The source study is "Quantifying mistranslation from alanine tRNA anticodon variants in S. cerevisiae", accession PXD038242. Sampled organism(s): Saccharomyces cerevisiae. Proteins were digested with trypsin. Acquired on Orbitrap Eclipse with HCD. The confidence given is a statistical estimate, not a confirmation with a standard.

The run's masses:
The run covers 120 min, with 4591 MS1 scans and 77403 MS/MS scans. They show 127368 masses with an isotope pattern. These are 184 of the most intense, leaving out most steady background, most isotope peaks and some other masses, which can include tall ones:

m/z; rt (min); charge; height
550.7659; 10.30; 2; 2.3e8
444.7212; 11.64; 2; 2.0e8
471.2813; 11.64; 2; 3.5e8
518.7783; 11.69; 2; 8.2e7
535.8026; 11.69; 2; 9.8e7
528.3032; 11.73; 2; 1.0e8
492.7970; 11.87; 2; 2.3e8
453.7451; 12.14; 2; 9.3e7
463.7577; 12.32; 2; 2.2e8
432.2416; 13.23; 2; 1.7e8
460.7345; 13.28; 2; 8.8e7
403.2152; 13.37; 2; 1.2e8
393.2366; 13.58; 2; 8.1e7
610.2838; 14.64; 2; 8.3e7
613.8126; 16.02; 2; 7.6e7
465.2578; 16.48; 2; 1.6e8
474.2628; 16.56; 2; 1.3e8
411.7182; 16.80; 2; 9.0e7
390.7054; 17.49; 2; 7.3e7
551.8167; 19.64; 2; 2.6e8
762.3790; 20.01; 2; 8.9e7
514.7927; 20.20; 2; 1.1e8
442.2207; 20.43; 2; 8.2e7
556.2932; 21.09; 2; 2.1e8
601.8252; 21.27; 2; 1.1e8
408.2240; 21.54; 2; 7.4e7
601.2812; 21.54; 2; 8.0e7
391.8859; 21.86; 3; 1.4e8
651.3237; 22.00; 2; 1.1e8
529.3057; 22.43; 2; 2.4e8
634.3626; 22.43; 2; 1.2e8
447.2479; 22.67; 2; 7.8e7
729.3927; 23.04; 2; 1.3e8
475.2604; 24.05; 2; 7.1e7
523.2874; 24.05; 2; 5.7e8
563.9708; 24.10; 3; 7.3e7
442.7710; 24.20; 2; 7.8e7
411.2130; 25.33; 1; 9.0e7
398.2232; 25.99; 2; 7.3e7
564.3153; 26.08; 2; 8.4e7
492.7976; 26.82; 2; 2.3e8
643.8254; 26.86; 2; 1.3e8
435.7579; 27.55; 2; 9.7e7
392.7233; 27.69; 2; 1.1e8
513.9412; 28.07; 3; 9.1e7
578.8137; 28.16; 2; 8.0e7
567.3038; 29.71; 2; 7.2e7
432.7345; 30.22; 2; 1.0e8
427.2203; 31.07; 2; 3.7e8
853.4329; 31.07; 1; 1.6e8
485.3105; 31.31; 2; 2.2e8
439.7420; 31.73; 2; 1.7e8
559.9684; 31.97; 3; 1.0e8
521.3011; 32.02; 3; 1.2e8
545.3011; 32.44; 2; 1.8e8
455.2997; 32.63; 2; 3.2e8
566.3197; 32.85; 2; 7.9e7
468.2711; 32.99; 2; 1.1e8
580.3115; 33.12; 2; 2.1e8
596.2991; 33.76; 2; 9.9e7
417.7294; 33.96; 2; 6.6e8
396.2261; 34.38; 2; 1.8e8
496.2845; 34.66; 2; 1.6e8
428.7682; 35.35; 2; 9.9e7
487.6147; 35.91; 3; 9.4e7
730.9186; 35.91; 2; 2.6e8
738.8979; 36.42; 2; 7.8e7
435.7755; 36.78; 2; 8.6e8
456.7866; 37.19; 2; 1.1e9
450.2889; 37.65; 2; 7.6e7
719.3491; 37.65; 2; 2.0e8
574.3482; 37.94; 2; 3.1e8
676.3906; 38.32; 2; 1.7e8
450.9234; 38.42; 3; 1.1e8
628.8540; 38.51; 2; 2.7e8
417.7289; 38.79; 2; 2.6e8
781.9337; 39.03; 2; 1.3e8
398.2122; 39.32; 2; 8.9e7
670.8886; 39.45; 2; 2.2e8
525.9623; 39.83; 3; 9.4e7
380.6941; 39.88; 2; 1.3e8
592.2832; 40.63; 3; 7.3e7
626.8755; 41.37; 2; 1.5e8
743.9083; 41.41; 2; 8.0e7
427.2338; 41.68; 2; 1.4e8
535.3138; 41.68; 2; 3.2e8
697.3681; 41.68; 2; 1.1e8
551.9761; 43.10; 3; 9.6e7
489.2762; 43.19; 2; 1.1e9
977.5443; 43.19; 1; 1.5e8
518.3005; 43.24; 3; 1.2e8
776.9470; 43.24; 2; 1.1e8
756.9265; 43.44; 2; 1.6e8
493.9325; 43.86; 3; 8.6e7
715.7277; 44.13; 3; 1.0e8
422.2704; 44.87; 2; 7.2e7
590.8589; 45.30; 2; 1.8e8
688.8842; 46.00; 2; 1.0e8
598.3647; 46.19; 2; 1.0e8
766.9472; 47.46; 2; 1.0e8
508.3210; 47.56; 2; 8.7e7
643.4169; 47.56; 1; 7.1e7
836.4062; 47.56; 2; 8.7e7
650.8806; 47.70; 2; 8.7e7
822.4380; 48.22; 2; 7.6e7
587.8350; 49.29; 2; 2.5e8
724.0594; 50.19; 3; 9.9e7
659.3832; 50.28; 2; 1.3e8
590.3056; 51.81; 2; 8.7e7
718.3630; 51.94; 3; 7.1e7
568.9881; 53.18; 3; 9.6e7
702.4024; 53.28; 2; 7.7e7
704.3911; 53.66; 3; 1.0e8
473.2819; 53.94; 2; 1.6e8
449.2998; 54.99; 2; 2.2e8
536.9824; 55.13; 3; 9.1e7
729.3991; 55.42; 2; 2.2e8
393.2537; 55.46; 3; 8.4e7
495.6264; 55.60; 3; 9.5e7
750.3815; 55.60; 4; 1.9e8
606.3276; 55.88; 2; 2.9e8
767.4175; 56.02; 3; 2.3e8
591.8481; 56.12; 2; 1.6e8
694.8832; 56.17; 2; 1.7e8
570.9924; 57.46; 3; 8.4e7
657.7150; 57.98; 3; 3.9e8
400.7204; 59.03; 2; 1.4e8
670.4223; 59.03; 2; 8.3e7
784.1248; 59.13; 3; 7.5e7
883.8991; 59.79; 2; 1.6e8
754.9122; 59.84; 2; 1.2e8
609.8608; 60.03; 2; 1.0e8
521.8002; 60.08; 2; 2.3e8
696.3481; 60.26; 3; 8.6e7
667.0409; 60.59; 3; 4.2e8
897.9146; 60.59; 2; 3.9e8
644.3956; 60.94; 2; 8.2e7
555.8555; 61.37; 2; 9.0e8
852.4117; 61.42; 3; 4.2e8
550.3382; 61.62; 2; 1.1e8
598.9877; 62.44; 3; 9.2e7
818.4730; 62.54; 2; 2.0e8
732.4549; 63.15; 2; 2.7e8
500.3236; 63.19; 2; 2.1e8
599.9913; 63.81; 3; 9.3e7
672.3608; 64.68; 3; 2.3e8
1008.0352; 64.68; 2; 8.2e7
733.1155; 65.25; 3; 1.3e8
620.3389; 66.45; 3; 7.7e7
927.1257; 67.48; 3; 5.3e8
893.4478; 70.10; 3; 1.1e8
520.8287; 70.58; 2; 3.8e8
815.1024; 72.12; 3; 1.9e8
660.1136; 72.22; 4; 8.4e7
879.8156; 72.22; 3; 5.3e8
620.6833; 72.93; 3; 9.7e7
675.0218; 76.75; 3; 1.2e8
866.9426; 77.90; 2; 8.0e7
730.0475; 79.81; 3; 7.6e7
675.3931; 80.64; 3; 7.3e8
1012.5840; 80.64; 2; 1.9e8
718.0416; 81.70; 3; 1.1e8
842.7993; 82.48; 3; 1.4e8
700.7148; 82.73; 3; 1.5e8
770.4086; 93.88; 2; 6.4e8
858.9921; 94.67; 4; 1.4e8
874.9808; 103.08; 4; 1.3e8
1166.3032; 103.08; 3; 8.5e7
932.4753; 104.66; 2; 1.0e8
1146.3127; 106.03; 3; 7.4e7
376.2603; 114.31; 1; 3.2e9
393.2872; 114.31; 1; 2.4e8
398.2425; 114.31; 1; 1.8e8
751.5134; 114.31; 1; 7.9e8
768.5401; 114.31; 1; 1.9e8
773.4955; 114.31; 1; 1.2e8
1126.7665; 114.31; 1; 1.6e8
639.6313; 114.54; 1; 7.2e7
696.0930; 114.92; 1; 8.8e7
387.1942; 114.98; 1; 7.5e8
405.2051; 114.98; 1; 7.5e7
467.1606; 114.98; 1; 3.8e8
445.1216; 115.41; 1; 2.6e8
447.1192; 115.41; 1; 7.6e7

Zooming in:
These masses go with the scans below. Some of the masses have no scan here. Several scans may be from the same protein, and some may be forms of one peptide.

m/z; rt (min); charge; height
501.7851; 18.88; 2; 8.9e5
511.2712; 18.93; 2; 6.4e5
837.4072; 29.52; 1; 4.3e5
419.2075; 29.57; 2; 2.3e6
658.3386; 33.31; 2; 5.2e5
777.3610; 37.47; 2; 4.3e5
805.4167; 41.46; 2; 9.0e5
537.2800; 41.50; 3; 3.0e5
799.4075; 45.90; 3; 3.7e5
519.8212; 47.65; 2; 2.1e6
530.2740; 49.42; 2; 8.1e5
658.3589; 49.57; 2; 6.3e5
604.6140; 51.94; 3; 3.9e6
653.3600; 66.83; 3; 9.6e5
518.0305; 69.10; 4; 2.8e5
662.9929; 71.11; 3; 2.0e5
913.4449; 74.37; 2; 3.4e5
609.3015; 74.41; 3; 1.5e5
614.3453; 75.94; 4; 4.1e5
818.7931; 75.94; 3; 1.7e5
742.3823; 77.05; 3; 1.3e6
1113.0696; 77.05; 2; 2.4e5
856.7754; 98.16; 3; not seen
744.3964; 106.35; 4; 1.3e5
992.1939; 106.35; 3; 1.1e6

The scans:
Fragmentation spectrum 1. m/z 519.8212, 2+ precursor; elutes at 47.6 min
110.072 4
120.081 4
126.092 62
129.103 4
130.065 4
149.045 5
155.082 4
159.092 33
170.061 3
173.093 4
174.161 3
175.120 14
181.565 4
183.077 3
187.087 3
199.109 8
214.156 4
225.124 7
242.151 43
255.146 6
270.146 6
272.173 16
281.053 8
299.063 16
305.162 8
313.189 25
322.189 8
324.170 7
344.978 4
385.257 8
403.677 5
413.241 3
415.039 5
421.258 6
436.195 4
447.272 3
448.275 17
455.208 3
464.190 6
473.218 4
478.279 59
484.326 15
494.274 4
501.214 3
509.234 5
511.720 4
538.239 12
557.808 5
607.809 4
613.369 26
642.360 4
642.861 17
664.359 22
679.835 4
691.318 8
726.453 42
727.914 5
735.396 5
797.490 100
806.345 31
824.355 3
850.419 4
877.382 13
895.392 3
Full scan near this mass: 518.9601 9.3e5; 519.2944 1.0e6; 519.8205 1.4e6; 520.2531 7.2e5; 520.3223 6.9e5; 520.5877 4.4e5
Candidate: AK[Acetyl]ALEVIPR
Confidence: firm
Annotation: 175.120 y1; 272.173 y2; 385.257 y3; 484.326 y4; 613.369 y5; 726.453 y6; 797.490 y7; 242.151 b2; 313.189 b3; 255.146 y2-NH3; 225.124 b2-NH3; 214.156 a2; 413.241 internal-ALEV; 126.092 imm K(ac)-NH3

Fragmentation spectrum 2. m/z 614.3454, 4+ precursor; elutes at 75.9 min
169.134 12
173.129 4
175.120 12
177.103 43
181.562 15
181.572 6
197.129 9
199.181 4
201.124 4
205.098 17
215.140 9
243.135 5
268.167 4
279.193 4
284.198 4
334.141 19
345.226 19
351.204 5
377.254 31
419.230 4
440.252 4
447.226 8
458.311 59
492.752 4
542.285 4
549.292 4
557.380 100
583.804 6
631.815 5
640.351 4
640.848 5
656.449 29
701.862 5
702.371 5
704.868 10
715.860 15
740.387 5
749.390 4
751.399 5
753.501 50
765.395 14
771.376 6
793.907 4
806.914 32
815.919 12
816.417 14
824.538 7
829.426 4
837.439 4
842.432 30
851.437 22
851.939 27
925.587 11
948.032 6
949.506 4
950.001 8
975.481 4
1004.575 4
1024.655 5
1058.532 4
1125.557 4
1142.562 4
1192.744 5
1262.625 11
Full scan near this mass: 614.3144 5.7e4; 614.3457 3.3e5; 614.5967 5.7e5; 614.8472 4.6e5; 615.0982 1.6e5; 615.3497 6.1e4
Candidate: GFEIIDALHEHPAVTAPVVLK[Acetyl]R
Confidence: firm
Annotation: 175.120 y1; 345.226 y2; 458.311 y3; 557.380 y4; 279.193 y4(2+); 656.449 y5; 753.501 y6; 377.254 y6(2+); 824.538 y7; 925.587 y8; 1024.655 y9; 1192.744 y11; 948.032 y17(2+); 1004.575 y18(2+); 205.098 b2; 334.141 b3; 447.226 b4; 1125.557 b10; 1262.625 b11; 631.815 b11(2+); 715.860 b13(2+); 765.395 b14(2+); 815.919 b15(2+); 851.437 b16(2+); 949.506 b18(2+); 806.914 b15-H2O(2+); 842.432 b16-H2O(2+); 177.103 a2; 419.230 a4; 169.134 internal-PV-CO; 173.129 internal-VT-CO; 197.129 internal-PV; 201.124 internal-VT; 215.140 internal-EI-CO; 243.135 internal-EI; 268.167 internal-PAV; 284.198 internal-LK[Acetyl]; 440.252 internal-PAVTA; 816.417 b15(2+) isotope; 851.939 b16(2+) isotope; 950.001 b18(2+) isotope

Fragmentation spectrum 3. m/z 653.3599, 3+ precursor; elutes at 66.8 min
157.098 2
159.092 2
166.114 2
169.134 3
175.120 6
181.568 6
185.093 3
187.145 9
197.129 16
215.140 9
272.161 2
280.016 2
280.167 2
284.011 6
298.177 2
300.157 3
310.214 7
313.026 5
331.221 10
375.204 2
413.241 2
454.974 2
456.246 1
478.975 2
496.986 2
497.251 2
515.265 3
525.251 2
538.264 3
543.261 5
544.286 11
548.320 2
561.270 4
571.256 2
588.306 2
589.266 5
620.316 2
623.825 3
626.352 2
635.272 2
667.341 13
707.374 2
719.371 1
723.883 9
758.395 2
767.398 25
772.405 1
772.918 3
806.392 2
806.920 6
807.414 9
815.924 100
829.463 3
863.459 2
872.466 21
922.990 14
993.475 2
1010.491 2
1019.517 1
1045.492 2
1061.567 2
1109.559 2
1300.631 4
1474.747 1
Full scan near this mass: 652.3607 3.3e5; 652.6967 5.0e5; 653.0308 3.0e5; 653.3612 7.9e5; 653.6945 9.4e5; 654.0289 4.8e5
Candidate: ITLPSLSALSTK[Acetyl]EEDRR
Confidence: firm
Annotation: 175.120 y1; 331.221 y2; 166.114 y2(2+); 588.306 y9(2+); 623.825 y10(2+); 667.341 y11(2+); 723.883 y12(2+); 767.398 y13(2+); 815.924 y14(2+); 544.286 y14(3+); 872.466 y15(2+); 922.990 y16(2+); 215.140 b2; 1045.492 y8-NH3; 758.395 y13-H2O(2+); 806.920 y14-H2O(2+); 807.414 y14-NH3(2+); 863.459 y15-H2O(2+); 197.129 b2-H2O; 310.214 b3-H2O; 187.145 a2; 157.098 internal-PS-CO; 185.093 internal-PS; 272.161 internal-TK[Acetyl]; 280.167 internal-LPS-H2O; 298.177 internal-LPS; 300.157 internal-K[Acetyl]E; 456.246 internal-PSLSA

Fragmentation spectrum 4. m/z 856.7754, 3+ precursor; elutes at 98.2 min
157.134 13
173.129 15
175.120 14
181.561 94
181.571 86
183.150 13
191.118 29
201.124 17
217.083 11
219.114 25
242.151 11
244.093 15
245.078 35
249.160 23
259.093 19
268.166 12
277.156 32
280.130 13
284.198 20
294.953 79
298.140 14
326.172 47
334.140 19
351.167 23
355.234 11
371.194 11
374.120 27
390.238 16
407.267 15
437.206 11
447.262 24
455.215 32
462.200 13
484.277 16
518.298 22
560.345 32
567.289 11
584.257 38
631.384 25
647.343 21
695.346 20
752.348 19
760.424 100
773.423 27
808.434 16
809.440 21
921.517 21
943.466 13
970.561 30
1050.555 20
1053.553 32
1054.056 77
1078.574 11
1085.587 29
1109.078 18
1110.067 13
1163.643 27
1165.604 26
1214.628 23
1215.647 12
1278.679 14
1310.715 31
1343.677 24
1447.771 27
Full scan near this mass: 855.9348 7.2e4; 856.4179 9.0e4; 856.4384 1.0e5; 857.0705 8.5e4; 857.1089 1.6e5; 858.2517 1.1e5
Candidate: FADQPDIYK[Acetyl]HFLEILQTYQR picked at isotope +1
Confidence: firm
Annotation: 175.120 y1; 567.289 y4; 695.346 y5; 808.434 y6; 921.517 y7; 1050.555 y8; 1163.643 y9; 1310.715 y10; 1447.771 y11; 809.440 y12(2+); 1053.553 y16(2+); 219.114 b2; 334.140 b3; 462.200 b4; 647.343 y10-NH3(2+); 1109.078 y17-NH3(2+); 191.118 a2; 326.172 internal-PDI; 355.234 internal-ILQ; 447.262 internal-IYK[Acetyl]; 484.277 internal-EILQ; 1054.056 y16(2+) isotope

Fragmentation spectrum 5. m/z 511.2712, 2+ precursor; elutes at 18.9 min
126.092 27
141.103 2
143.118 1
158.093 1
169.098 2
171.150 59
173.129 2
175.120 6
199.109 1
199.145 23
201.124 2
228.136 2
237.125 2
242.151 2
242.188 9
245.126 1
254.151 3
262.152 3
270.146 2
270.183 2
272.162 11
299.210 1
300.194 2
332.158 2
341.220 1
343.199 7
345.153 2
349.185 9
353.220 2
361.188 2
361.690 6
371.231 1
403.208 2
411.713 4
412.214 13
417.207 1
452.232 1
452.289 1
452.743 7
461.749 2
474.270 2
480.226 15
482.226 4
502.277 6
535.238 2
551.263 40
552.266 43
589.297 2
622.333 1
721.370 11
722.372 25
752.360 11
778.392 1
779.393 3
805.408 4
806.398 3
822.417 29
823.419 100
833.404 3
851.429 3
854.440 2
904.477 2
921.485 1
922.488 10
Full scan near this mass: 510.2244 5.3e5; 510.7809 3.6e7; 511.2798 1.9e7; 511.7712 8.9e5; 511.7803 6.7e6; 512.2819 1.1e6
Candidate: K[Acetyl]VYDK[Acetyl]ER
Confidence: tentative
Annotation: 175.120 y1; 474.270 y3; 589.297 y4; 752.360 y5; 851.429 y6; 270.183 b2; 158.093 y1-NH3; 143.118 a1; 242.188 a2; 126.092 imm K(ac)-NH3

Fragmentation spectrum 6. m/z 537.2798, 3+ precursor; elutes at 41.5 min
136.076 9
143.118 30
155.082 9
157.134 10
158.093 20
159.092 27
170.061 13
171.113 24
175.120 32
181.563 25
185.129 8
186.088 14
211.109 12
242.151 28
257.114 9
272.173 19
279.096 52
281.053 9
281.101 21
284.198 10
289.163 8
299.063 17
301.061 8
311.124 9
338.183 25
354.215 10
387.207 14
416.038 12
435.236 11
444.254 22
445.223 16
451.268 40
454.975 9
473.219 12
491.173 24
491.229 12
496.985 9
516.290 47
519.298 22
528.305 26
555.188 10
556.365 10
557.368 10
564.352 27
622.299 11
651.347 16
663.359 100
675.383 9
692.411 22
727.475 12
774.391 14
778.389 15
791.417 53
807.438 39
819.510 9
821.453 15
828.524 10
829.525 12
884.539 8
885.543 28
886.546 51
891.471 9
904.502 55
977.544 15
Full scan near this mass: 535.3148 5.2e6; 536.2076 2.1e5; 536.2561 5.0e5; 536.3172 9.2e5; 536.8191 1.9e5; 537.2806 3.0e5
Candidate: NASTTSAK[Acetyl]DQIIYR
Confidence: firm
Annotation: 175.120 y1; 338.183 y2; 451.268 y3; 564.352 y4; 692.411 y5; 807.438 y6; 977.544 y7; 186.088 b2; 675.383 y5-NH3; 158.093 a2; 136.076 imm Y; 143.118 imm K(ac)

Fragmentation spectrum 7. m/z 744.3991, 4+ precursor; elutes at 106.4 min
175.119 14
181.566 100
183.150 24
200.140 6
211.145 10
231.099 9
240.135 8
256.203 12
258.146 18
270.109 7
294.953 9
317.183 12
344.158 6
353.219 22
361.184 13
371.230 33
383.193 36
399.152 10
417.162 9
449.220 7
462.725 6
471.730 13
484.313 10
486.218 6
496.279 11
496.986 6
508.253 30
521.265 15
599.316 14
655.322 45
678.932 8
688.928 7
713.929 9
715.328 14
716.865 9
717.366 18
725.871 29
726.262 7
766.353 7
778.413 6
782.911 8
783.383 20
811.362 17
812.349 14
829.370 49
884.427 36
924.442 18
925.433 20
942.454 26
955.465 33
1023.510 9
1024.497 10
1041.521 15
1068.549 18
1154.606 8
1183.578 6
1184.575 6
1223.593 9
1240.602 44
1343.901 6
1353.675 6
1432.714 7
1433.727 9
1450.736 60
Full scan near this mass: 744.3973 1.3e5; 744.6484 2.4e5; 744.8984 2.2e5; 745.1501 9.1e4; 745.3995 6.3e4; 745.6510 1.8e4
Candidate: QVEETGANIVLSK[Acetyl]LPIGDLATQFFADR
Confidence: firm
Annotation: 175.119 y1; 361.184 y3; 508.253 y4; 655.322 y5; 783.383 y6; 884.427 y7; 955.465 y8; 1068.549 y9; 1183.578 y10; 1240.602 y11; 1353.675 y12; 1450.736 y13; 725.871 y13(2+); 486.218 b4; 715.328 b7; 829.370 b8; 942.454 b9; 1041.521 b10; 1154.606 b11; 344.158 y3-NH3; 766.353 y6-NH3; 1432.714 y13-H2O; 716.865 y13-H2O(2+); 811.362 b8-H2O; 812.349 b8-NH3; 924.442 b9-H2O; 925.433 b9-NH3; 1023.510 b10-H2O; 1024.497 b10-NH3; 200.140 a2; 183.150 internal-LP-CO; 211.145 internal-LP; 231.099 internal-ET; 240.135 internal-SK[Acetyl]-H2O; 258.146 internal-SK[Acetyl]; 353.219 internal-LSK[Acetyl]-H2O; 371.230 internal-LSK[Acetyl]; 383.193 internal-PIGD; 417.162 internal-EETG; 484.313 internal-LSK[Acetyl]L; 496.279 internal-PIGDL; 1184.575 y10 isotope; 1433.727 y13-H2O isotope

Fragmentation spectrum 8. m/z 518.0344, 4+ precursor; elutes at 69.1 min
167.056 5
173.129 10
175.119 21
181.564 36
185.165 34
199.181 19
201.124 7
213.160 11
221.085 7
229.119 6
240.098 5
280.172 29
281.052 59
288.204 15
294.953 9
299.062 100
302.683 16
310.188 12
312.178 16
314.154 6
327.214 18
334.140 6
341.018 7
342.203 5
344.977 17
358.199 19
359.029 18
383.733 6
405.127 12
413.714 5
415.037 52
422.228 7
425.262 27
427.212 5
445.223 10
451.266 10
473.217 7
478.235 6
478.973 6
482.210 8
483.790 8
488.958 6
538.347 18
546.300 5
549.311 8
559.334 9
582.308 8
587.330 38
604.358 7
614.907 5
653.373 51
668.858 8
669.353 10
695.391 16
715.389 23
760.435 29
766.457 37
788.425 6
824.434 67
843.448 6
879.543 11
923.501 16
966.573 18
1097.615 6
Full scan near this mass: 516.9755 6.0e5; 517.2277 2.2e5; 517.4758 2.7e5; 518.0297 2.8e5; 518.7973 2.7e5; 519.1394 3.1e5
Candidate: K[Acetyl]RPYQQEMSLLDILHR
Confidence: good
Annotation: 175.119 y1; 312.178 y2; 425.262 y3; 538.347 y4; 653.373 y5; 766.457 y6; 383.733 y6(2+); 879.543 y7; 966.573 y8; 483.790 y8(2+); 1097.615 y9; 549.311 y9(2+); 327.214 b2; 587.330 b4; 715.389 b5; 358.199 b5(2+); 843.448 b6; 422.228 b6(2+); 668.858 y11-H2O(2+); 669.353 y11-NH3(2+); 310.188 b2-NH3; 413.714 b6-NH3(2+); 478.235 b7-NH3(2+); 559.334 a4; 342.203 internal-LLD

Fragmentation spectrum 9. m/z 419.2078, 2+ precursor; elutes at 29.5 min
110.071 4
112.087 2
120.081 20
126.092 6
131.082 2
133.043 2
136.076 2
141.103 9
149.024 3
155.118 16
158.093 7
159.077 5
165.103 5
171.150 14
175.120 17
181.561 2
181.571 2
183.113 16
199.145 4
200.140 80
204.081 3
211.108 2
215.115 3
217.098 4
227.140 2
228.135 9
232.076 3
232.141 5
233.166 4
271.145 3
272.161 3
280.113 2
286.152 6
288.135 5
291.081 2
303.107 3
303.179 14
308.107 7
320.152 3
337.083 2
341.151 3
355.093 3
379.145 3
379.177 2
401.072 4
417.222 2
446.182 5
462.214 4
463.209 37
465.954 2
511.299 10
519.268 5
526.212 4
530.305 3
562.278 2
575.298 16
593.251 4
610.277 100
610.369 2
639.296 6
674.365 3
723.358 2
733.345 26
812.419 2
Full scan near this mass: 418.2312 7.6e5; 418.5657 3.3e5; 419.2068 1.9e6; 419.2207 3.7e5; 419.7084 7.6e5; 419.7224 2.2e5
Candidate: NIFC[Carbamidomethyl]AGR
Confidence: firm
Annotation: 175.120 y1; 232.141 y2; 303.179 y3; 463.209 y4; 610.277 y5; 723.358 y6; 228.135 b2; 158.093 y1-NH3; 215.115 y2-NH3; 286.152 y3-NH3; 446.182 y4-NH3; 593.251 y5-NH3; 211.108 b2-NH3; 200.140 a2; 204.081 internal-C[Carbamidomethyl]A-CO; 232.076 internal-C[Carbamidomethyl]A; 280.113 internal-FC[Carbamidomethyl]-CO; 308.107 internal-FC[Carbamidomethyl]; 379.145 internal-FC[Carbamidomethyl]A; 112.087 imm R-NH3; 120.081 imm F; 133.043 imm C(cam)

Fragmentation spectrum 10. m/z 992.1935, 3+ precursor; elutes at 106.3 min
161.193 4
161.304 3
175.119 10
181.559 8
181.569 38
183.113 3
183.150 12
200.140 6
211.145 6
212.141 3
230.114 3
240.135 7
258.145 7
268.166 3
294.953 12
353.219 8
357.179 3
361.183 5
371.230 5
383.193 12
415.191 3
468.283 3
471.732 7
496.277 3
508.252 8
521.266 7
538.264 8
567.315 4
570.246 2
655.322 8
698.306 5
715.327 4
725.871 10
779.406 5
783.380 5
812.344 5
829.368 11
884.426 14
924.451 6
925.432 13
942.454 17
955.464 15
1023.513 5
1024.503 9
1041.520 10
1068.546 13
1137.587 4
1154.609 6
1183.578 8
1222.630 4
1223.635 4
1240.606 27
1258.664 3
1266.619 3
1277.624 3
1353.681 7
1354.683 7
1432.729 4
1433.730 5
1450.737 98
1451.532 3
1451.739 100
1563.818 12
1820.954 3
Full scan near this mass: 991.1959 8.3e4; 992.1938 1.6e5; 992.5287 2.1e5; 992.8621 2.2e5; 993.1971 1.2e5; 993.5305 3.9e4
Same neutral mass as scan 7, in a different charge state and at about the same time. The peaks in common include scan 7's y7, y8, y9, y10, y11, y12, y13 and y13(2+).
Candidate: QVEETGANIVLSK[Acetyl]LPIGDLATQFFADR
Confidence: firm
Annotation: 175.119 y1; 361.183 y3; 508.252 y4; 655.322 y5; 783.380 y6; 884.426 y7; 955.464 y8; 1068.546 y9; 1183.578 y10; 1240.606 y11; 1353.681 y12; 1450.737 y13; 725.871 y13(2+); 1563.818 y14; 1820.954 y16; 357.179 b3; 715.327 b7; 829.368 b8; 942.454 b9; 1041.520 b10; 1154.609 b11; 1432.729 y13-H2O; 570.246 b5-NH3; 698.306 b7-NH3; 812.344 b8-NH3; 924.451 b9-H2O; 925.432 b9-NH3; 1023.513 b10-H2O; 1024.503 b10-NH3; 1137.587 b11-NH3; 1223.635 b12-H2O; 200.140 a2; 183.150 internal-LP-CO; 211.145 internal-LP; 230.114 internal-TQ; 240.135 internal-SK[Acetyl]-H2O; 258.145 internal-SK[Acetyl]; 268.166 internal-PIG; 353.219 internal-LSK[Acetyl]-H2O; 371.230 internal-LSK[Acetyl]; 383.193 internal-PIGD; 468.283 internal-SK[Acetyl]LP; 496.277 internal-PIGDL; 567.315 internal-PIGDLA; 1354.683 y12 isotope; 1433.730 y13-H2O isotope; 1451.739 y13 isotope

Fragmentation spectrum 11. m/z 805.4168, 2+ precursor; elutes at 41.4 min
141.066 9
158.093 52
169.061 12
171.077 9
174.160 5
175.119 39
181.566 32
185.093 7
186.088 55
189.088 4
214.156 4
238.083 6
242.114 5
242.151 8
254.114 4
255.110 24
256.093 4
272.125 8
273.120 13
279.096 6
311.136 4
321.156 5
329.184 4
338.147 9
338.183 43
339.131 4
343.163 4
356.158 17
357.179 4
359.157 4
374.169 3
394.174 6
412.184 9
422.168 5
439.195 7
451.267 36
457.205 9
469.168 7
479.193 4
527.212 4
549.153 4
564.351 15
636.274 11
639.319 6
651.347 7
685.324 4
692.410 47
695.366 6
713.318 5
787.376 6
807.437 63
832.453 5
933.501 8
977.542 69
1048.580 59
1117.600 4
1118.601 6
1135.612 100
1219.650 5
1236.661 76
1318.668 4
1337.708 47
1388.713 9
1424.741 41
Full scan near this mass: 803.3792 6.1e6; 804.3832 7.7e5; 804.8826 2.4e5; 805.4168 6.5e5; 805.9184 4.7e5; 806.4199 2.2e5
The same neutral mass as scan 6, in a different charge state and at about the same time. Recurring here: that scan's b2, y1, y2, y3, y4, y5, y6 and y7.
Candidate: NASTTSAK[Acetyl]DQIIYR
Confidence: firm
Annotation: 175.119 y1; 338.183 y2; 451.267 y3; 564.351 y4; 692.410 y5; 807.437 y6; 977.542 y7; 1048.580 y8; 1135.612 y9; 1236.661 y10; 1337.708 y11; 1424.741 y12; 186.088 b2; 273.120 b3; 374.169 b4; 321.156 y2-NH3; 1117.600 y9-H2O; 169.061 b2-NH3; 255.110 b3-H2O; 256.093 b3-NH3; 356.158 b4-H2O; 457.205 b5-H2O; 158.093 a2; 171.077 internal-ST-H2O; 189.088 internal-ST; 214.156 internal-AK[Acetyl]-CO; 242.151 internal-AK[Acetyl]; 329.184 internal-SAK[Acetyl]; 357.179 internal-AK[Acetyl]D

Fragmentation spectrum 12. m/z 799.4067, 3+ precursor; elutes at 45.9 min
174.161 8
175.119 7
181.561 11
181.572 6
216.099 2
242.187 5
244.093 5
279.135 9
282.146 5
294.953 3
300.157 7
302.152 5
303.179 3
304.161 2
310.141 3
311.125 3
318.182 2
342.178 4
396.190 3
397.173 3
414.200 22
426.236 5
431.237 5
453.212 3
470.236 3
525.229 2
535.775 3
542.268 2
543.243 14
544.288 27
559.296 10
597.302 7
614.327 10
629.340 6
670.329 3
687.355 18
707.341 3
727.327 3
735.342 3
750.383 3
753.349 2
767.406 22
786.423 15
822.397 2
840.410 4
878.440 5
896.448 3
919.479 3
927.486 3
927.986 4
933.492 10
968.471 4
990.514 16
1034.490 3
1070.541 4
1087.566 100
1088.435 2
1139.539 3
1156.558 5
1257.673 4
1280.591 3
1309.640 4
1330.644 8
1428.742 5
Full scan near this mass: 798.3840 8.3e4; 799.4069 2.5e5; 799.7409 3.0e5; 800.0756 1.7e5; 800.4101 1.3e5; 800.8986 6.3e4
Candidate: NEK[Acetyl]EPSLQGNK[Acetyl]PGFVQQQQR
Confidence: good
Annotation: 175.119 y1; 303.179 y2; 431.237 y3; 559.296 y4; 687.355 y5; 786.423 y6; 933.492 y7; 990.514 y8; 1087.566 y9; 544.288 y9(2+); 1257.673 y10; 629.340 y10(2+); 1428.742 y12; 927.486 y16(2+); 244.093 b2; 414.200 b3; 543.243 b4; 727.327 b6; 840.410 b7; 968.471 b8; 1139.539 b10; 1309.640 b11; 542.268 y4-NH3; 670.329 y5-NH3; 1070.541 y9-NH3; 535.775 y9-NH3(2+); 396.190 b3-H2O; 397.173 b3-NH3; 525.229 b4-H2O; 822.397 b7-H2O; 216.099 a2; 282.146 internal-EK[Acetyl]-H2O; 300.157 internal-EK[Acetyl]; 302.152 internal-PGF; 342.178 internal-GNK[Acetyl]; 426.236 internal-PSLQ; 470.236 internal-QGNK[Acetyl]; 597.302 internal-PSLQGN; 927.986 y16(2+) isotope

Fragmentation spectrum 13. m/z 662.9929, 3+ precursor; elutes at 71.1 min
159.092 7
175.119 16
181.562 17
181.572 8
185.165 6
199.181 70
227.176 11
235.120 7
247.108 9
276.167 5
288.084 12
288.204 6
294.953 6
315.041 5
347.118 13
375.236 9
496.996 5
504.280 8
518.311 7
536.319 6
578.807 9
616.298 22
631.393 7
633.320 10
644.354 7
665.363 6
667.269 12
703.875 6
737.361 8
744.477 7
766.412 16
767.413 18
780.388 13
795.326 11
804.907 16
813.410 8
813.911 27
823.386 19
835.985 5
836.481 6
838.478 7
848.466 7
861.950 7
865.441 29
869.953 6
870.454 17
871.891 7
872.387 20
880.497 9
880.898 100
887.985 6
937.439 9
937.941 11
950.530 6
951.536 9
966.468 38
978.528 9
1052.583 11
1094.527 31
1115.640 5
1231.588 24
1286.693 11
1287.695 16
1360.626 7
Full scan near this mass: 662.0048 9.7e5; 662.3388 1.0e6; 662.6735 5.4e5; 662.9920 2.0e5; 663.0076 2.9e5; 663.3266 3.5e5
Candidate: LIN[Deamidated]GDLEHQWFEESLR
Confidence: firm
Annotation: 175.119 y1; 288.204 y2; 375.236 y3; 504.280 y4; 633.320 y5; 780.388 y6; 966.468 y7; 1094.527 y8; 1231.588 y9; 616.298 y9(2+); 1360.626 y10; 737.361 y11(2+); 823.386 y13(2+); 880.898 y14(2+); 937.439 y15(2+); 227.176 b2; 871.891 y14-H2O(2+); 872.387 y14-NH3(2+); 199.181 a2; 288.084 internal-N[Deamidated]GD; 159.092 imm W; 937.941 y15(2+) isotope

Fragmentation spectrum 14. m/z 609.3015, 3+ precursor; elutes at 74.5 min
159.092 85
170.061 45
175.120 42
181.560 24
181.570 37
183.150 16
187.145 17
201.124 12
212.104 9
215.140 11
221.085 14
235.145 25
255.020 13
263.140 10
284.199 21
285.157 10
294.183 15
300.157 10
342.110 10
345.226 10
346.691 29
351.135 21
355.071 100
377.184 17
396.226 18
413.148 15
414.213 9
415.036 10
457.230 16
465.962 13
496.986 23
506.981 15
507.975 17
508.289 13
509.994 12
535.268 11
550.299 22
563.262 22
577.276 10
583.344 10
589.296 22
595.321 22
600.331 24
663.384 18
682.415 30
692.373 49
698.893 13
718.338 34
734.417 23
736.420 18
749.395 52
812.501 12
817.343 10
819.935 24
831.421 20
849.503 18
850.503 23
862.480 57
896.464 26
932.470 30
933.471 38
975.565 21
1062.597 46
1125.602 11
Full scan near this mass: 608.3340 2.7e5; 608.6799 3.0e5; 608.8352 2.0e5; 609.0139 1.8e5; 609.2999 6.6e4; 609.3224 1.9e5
Candidate: LDLDLC[Carbamidomethyl]EAFGPSYK[Acetyl]R
Confidence: firm
Annotation: 175.120 y1; 345.226 y2; 508.289 y3; 595.321 y4; 692.373 y5; 346.691 y5(2+); 749.395 y6; 896.464 y7; 457.230 b4; 201.124 a2
Probable co-eluting peptide: WGDAPVHSIGAALFLDR [z=3] - 550.299 y4; 663.384 y5; 734.417 y6; 862.480 y8; 975.565 y9; 1062.597 y10

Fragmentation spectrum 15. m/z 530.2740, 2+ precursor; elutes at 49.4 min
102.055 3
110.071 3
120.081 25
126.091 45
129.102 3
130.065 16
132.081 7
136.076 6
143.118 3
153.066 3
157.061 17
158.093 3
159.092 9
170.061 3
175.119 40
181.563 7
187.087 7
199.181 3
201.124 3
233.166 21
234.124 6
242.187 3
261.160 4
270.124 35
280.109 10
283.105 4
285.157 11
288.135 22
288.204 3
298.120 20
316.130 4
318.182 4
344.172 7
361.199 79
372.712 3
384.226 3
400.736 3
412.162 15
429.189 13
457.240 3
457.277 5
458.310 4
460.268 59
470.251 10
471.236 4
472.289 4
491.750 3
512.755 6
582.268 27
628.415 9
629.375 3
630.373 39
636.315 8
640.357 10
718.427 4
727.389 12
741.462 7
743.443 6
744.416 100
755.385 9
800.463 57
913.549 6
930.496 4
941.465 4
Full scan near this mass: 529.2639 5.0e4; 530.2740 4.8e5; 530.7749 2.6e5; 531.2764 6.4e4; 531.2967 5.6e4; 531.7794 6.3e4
Candidate: EWNK[Acetyl]VWR
Confidence: firm
Annotation: 175.119 y1; 361.199 y2; 460.268 y3; 630.373 y4; 744.416 y5; 372.712 y5(2+); 930.496 y6; 316.130 b2; 158.093 y1-NH3; 344.172 y2-NH3; 727.389 y5-NH3; 457.240 y6-NH3(2+); 298.120 b2-H2O; 412.162 b3-H2O; 582.268 b4-H2O; 102.055 a1; 288.135 a2; 285.157 internal-NK[Acetyl]; 384.226 internal-NK[Acetyl]V; 471.236 internal-WNK[Acetyl]; 126.091 imm K(ac)-NH3; 143.118 imm K(ac); 159.092 imm W

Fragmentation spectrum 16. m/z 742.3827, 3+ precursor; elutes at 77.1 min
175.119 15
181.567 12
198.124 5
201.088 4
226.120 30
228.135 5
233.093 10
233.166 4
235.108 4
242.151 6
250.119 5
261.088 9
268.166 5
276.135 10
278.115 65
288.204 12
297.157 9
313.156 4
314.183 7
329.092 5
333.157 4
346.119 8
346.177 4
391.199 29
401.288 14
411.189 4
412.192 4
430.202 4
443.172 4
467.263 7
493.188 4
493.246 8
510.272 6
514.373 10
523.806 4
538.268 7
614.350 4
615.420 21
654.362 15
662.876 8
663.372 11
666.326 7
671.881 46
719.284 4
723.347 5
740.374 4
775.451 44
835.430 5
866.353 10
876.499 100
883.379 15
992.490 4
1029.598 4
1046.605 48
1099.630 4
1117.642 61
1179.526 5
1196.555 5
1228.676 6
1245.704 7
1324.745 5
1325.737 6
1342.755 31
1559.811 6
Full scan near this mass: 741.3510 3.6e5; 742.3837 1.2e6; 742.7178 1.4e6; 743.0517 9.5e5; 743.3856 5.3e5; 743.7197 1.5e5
Candidate: YNLFQGC[Carbamidomethyl]PQAK[Acetyl]TC[Carbamidomethyl]TLLLR
Confidence: firm
Annotation: 175.119 y1; 288.204 y2; 401.288 y3; 514.373 y4; 615.420 y5; 775.451 y6; 876.499 y7; 1046.605 y8; 523.806 y8(2+); 1117.642 y9; 1245.704 y10; 1342.755 y11; 671.881 y11(2+); 1559.811 y13; 278.115 b2; 391.199 b3; 538.268 b4; 666.326 b5; 723.347 b6; 883.379 b7; 1179.526 b10; 1099.630 y9-H2O; 1228.676 y10-NH3; 614.350 y10-H2O(2+); 1324.745 y11-H2O; 1325.737 y11-NH3; 662.876 y11-H2O(2+); 663.372 y11-NH3(2+); 835.430 y14-H2O(2+); 261.088 b2-NH3; 866.353 b7-NH3; 250.119 a2; 510.272 a4; 198.124 internal-PQ-CO; 226.120 internal-PQ; 228.135 internal-NL; 242.151 internal-AK[Acetyl]; 276.135 internal-FQ; 297.157 internal-PQA; 333.157 internal-FQG; 346.119 internal-QGC[Carbamidomethyl]; 443.172 internal-QGC[Carbamidomethyl]P; 467.263 internal-PQAK[Acetyl]; 493.188 internal-FQGC[Carbamidomethyl]

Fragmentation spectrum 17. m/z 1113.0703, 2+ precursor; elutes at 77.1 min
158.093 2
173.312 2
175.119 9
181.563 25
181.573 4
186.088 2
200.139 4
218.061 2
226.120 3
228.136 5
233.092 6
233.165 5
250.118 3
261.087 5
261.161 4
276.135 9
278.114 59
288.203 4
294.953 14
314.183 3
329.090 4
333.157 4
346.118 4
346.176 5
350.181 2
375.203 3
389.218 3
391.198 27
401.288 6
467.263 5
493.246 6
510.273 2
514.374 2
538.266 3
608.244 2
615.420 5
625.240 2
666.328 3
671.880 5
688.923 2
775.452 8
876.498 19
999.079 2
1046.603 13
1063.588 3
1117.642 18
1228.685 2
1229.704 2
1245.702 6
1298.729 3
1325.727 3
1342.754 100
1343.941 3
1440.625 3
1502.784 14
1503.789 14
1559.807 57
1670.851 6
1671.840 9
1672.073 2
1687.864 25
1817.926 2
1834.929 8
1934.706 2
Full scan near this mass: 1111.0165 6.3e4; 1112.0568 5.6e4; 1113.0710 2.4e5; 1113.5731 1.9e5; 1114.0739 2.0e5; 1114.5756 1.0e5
Same neutral mass as scan 16, at another charge and at about the same time. Recurring here: that scan's y6, y7, y8, y9, y10, y11, y11(2+) and y13.
Candidate: YNLFQGC[Carbamidomethyl]PQAK[Acetyl]TC[Carbamidomethyl]TLLLR
Confidence: firm
Annotation: 175.119 y1; 288.203 y2; 401.288 y3; 514.374 y4; 615.420 y5; 775.452 y6; 876.498 y7; 1046.603 y8; 1117.642 y9; 1245.702 y10; 1342.754 y11; 671.880 y11(2+); 1502.784 y12; 1559.807 y13; 1687.864 y14; 1834.929 y15; 278.114 b2; 391.198 b3; 538.266 b4; 666.328 b5; 158.093 y1-NH3; 1228.685 y10-NH3; 1325.727 y11-NH3; 1670.851 y14-NH3; 261.087 b2-NH3; 250.118 a2; 510.273 a4; 186.088 internal-QG; 200.139 internal-NL-CO; 218.061 internal-GC[Carbamidomethyl]; 226.120 internal-PQ; 228.136 internal-NL; 233.165 internal-LF-CO; 261.161 internal-LF; 276.135 internal-FQ; 333.157 internal-FQG; 346.118 internal-QGC[Carbamidomethyl]; 375.203 internal-NLF; 389.218 internal-LFQ; 467.263 internal-PQAK[Acetyl]; 1503.789 y12 isotope; 1671.840 y14-NH3 isotope

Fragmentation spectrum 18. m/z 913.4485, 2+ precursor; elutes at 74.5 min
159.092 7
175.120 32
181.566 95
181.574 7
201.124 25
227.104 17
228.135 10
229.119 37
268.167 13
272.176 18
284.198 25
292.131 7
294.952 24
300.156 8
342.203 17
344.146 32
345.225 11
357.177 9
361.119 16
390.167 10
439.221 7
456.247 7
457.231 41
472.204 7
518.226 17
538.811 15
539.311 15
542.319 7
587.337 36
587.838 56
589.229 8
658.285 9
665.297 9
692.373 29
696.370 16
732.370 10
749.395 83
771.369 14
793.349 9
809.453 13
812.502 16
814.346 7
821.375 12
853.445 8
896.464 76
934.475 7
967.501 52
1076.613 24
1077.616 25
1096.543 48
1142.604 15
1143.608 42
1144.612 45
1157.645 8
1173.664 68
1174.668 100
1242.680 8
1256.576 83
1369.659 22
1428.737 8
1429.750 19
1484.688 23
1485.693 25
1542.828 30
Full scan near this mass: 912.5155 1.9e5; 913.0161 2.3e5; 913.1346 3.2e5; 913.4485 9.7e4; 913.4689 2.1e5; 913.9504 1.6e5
The same neutral mass as scan 14, in a different charge state and at about the same time. The peaks in common include that scan's b4, y1, y2, y5, y6 and y7.
Candidate: LDLDLC[Carbamidomethyl]EAFGPSYK[Acetyl]R
Confidence: firm
Annotation: 175.120 y1; 345.225 y2; 692.373 y5; 749.395 y6; 896.464 y7; 967.501 y8; 1096.543 y9; 1256.576 y10; 1369.659 y11; 1484.688 y12; 229.119 b2; 342.203 b3; 457.231 b4; 732.370 y6-NH3; 439.221 b4-H2O; 201.124 a2; 344.146 internal-DLD; 361.119 internal-C[Carbamidomethyl]EA; 1485.693 y12 isotope

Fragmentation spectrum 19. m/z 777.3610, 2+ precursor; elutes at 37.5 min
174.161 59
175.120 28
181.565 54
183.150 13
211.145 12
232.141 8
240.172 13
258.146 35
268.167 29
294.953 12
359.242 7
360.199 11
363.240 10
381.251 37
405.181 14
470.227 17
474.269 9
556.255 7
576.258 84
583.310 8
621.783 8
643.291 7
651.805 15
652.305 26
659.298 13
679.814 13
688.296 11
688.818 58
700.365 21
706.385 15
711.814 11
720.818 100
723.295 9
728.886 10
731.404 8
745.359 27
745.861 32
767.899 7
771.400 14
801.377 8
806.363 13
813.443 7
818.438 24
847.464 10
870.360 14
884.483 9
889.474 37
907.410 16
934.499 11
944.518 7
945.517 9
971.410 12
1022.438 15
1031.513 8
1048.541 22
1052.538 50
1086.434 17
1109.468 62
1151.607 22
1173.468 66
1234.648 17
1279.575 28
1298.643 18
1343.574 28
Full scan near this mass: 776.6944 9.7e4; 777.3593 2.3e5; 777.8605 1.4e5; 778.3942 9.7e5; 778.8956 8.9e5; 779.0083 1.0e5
Candidate: LPK[Acetyl]SDTFM[Oxidation]PC[Carbamidomethyl]SGR
Confidence: firm
Annotation: 175.120 y1; 232.141 y2; 576.258 y5; 723.295 y6; 870.360 y7; 971.410 y8; 1086.434 y9; 1173.468 y10; 1343.574 y11; 720.818 y12(2+); 211.145 b2; 381.251 b3; 583.310 b5; 659.298 y6-CH4SO; 806.363 y7-CH4SO; 907.410 y8-CH4SO; 1022.438 y9-CH4SO; 1109.468 y10-CH4SO; 1279.575 y11-CH4SO; 688.818 y12-CH4SO(2+); 711.814 y12-H2O(2+); 363.240 b3-H2O; 183.150 a2; 745.359 prec-CH4SO(2+); 470.227 internal-PK[Acetyl]SD; 745.861 prec-CH4SO(2+) isotope

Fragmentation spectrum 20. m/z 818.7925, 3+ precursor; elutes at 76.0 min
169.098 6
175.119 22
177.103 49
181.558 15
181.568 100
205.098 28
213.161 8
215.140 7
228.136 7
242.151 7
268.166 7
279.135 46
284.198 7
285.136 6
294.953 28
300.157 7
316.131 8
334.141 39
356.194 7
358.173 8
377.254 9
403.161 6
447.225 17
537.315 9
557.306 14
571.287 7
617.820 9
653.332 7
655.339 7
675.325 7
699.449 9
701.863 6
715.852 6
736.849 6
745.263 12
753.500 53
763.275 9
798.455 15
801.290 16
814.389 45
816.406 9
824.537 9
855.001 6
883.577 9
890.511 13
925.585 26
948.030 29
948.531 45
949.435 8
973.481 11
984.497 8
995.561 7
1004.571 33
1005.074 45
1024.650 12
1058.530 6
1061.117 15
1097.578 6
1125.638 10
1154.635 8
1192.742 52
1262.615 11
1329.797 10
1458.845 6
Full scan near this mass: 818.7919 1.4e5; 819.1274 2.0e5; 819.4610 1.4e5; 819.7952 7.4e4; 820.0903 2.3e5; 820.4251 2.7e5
The same neutral mass as scan 2, at another charge and at about the same time. Shared peaks include that scan's y6, y6(2+), y7, y8, y9, y11, y17(2+) and y18(2+).
Candidate: GFEIIDALHEHPAVTAPVVLK[Acetyl]R
Confidence: firm
Annotation: 175.119 y1; 753.500 y6; 377.254 y6(2+); 824.537 y7; 925.585 y8; 1024.650 y9; 1192.742 y11; 1329.797 y12; 1458.845 y13; 798.455 y14(2+); 855.001 y15(2+); 890.511 y16(2+); 948.030 y17(2+); 1004.571 y18(2+); 1061.117 y19(2+); 1125.638 y20(2+); 205.098 b2; 334.141 b3; 447.225 b4; 1262.615 b11; 715.852 b13(2+); 995.561 y18-H2O(2+); 316.131 b3-H2O; 177.103 a2; 169.098 internal-PA; 213.161 internal-VL; 268.166 internal-PAV; 284.198 internal-LK[Acetyl]; 300.157 internal-IDA; 948.531 y17(2+) isotope; 1005.074 y18(2+) isotope

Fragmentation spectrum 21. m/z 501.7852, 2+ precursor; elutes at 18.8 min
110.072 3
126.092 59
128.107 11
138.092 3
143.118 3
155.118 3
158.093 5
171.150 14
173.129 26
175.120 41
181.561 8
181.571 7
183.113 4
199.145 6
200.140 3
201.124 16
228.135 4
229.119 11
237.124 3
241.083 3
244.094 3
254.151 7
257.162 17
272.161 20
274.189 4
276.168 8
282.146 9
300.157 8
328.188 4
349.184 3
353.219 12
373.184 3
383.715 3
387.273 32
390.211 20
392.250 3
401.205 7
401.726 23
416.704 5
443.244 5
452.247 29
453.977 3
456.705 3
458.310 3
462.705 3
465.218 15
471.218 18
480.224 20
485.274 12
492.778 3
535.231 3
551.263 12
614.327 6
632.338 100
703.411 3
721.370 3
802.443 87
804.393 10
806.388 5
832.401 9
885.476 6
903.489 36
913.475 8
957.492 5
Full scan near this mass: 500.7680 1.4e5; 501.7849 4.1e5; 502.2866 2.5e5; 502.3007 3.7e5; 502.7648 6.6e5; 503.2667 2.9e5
Candidate: VTK[Acetyl]EINTR
Confidence: good
Annotation: 175.120 y1; 276.168 y2; 390.211 y3; 632.338 y5; 802.443 y6; 401.726 y6(2+); 903.489 y7; 452.247 y7(2+); 201.124 b2; 158.093 y1-NH3; 373.184 y3-NH3; 614.327 y5-H2O; 885.476 y7-H2O; 443.244 y7-H2O(2+); 183.113 b2-H2O; 353.219 b3-H2O; 173.129 a2; 492.778 prec-H2O(2+); 200.140 internal-IN-CO; 228.135 internal-IN; 254.151 internal-TK[Acetyl]-H2O; 272.161 internal-TK[Acetyl]; 282.146 internal-K[Acetyl]E-H2O; 300.157 internal-K[Acetyl]E; 401.205 internal-TK[Acetyl]E; 126.092 imm K(ac)-NH3; 143.118 imm K(ac)

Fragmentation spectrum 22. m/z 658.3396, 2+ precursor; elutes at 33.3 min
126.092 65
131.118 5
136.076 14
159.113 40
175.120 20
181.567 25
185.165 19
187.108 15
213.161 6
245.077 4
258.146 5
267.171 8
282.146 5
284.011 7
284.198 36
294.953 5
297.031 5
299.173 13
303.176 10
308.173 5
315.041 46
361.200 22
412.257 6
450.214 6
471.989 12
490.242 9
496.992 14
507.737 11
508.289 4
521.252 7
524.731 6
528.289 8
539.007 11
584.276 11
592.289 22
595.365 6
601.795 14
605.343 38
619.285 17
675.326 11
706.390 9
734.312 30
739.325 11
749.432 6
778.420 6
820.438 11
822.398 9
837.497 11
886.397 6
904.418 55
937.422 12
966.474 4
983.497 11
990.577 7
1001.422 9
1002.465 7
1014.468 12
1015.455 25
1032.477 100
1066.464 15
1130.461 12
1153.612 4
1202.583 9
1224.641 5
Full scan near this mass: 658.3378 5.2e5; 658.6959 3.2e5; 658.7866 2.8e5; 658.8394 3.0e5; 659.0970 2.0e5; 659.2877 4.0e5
Candidate: LK[Acetyl]QK[Acetyl]DEEWR
Confidence: good
Annotation: 175.120 y1; 361.200 y2; 490.242 y3; 619.285 y4; 734.312 y5; 904.418 y6; 1032.477 y7; 1202.583 y8; 601.795 y8(2+); 284.198 b2; 412.257 b3; 1014.468 y7-H2O; 1015.455 y7-NH3; 507.737 y7-H2O(2+); 267.171 b2-NH3; 126.092 imm K(ac)-NH3

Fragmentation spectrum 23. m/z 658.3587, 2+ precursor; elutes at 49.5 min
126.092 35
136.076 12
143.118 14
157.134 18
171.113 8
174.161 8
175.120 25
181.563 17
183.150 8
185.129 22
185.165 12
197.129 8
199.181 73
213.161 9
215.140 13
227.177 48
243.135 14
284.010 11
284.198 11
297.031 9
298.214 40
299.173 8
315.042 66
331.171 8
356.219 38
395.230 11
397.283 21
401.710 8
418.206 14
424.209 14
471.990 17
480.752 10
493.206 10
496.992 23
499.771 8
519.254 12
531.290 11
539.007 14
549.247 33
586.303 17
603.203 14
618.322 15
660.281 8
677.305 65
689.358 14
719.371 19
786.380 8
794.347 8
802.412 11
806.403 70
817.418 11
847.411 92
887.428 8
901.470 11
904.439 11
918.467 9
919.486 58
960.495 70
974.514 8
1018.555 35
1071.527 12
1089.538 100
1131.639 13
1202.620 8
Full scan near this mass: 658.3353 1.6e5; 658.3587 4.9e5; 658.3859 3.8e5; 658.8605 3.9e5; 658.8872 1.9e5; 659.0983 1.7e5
Candidate: LLEIK[Acetyl]QMNER
Confidence: firm
Annotation: 175.120 y1; 418.206 y3; 549.247 y4; 677.305 y5; 847.411 y6; 424.209 y6(2+); 960.495 y7; 480.752 y7(2+); 1089.538 y8; 1202.620 y9; 227.177 b2; 356.219 b3; 660.281 y5-NH3; 1071.527 y8-H2O; 199.181 a2; 215.140 internal-LE-CO; 243.135 internal-LE; 284.198 internal-IK[Acetyl]; 299.173 internal-K[Acetyl]Q; 126.092 imm K(ac)-NH3; 143.118 imm K(ac)

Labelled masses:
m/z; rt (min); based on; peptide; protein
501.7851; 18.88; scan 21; VTK[Acetyl]EINTR; SIN3
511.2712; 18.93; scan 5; K[Acetyl]VYDK[Acetyl]ER (only a guess); SIN3, if the peptide is right
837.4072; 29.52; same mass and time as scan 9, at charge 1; NIFC[Carbamidomethyl]AGR; CCT7
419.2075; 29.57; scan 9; NIFC[Carbamidomethyl]AGR; CCT7
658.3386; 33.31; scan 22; LK[Acetyl]QK[Acetyl]DEEWR; SIN3
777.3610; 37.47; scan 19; LPK[Acetyl]SDTFM[Oxidation]PC[Carbamidomethyl]SGR; SIN3
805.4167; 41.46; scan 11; NASTTSAK[Acetyl]DQIIYR; SIN3
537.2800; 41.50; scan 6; NASTTSAK[Acetyl]DQIIYR; SIN3
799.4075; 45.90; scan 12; NEK[Acetyl]EPSLQGNK[Acetyl]PGFVQQQQR; SIN3
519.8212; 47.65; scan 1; AK[Acetyl]ALEVIPR; CCT7
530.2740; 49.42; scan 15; EWNK[Acetyl]VWR; SIN3
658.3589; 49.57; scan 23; LLEIK[Acetyl]QMNER; SIN3
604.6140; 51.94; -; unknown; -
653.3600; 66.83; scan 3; ITLPSLSALSTK[Acetyl]EEDRR; SIN3
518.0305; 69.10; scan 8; K[Acetyl]RPYQQEMSLLDILHR; SIN3
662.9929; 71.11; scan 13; LIN[Deamidated]GDLEHQWFEESLR; SIN3
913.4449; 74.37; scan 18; LDLDLC[Carbamidomethyl]EAFGPSYK[Acetyl]R; SIN3
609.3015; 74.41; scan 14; LDLDLC[Carbamidomethyl]EAFGPSYK[Acetyl]R; SIN3
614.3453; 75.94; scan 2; GFEIIDALHEHPAVTAPVVLK[Acetyl]R; SIN3
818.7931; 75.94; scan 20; GFEIIDALHEHPAVTAPVVLK[Acetyl]R; SIN3
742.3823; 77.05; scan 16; YNLFQGC[Carbamidomethyl]PQAK[Acetyl]TC[Carbamidomethyl]TLLLR; CCT7
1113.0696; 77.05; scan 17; YNLFQGC[Carbamidomethyl]PQAK[Acetyl]TC[Carbamidomethyl]TLLLR; CCT7
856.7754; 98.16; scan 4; FADQPDIYK[Acetyl]HFLEILQTYQR picked at isotope +1; SIN3
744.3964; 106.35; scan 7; QVEETGANIVLSK[Acetyl]LPIGDLATQFFADR; CCT7
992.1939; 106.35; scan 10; QVEETGANIVLSK[Acetyl]LPIGDLATQFFADR; CCT7

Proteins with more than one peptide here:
- Scans 1, 7, 9, 10, 16 and 17: 4 peptides of T-complex protein 1 subunit eta (CCT7, P42943). These scans cover residues 284-317, 362-379 and 443-451 of its 550 residues.
- Scans 2, 3, 4, 6, 8, 11, 12, 13, 14, 15, 18, 19, 20, 21, 22 and 23: 13 peptides of Transcriptional regulatory protein SIN3 (SIN3, P22579). These scans cover residues 28-64, 422-441, 743-770, 876-906, 911-917, 1056-1071, 1158-1175, 1214-1229 and 1274-1287 of its 1536 residues. Scan 5 may belong here too.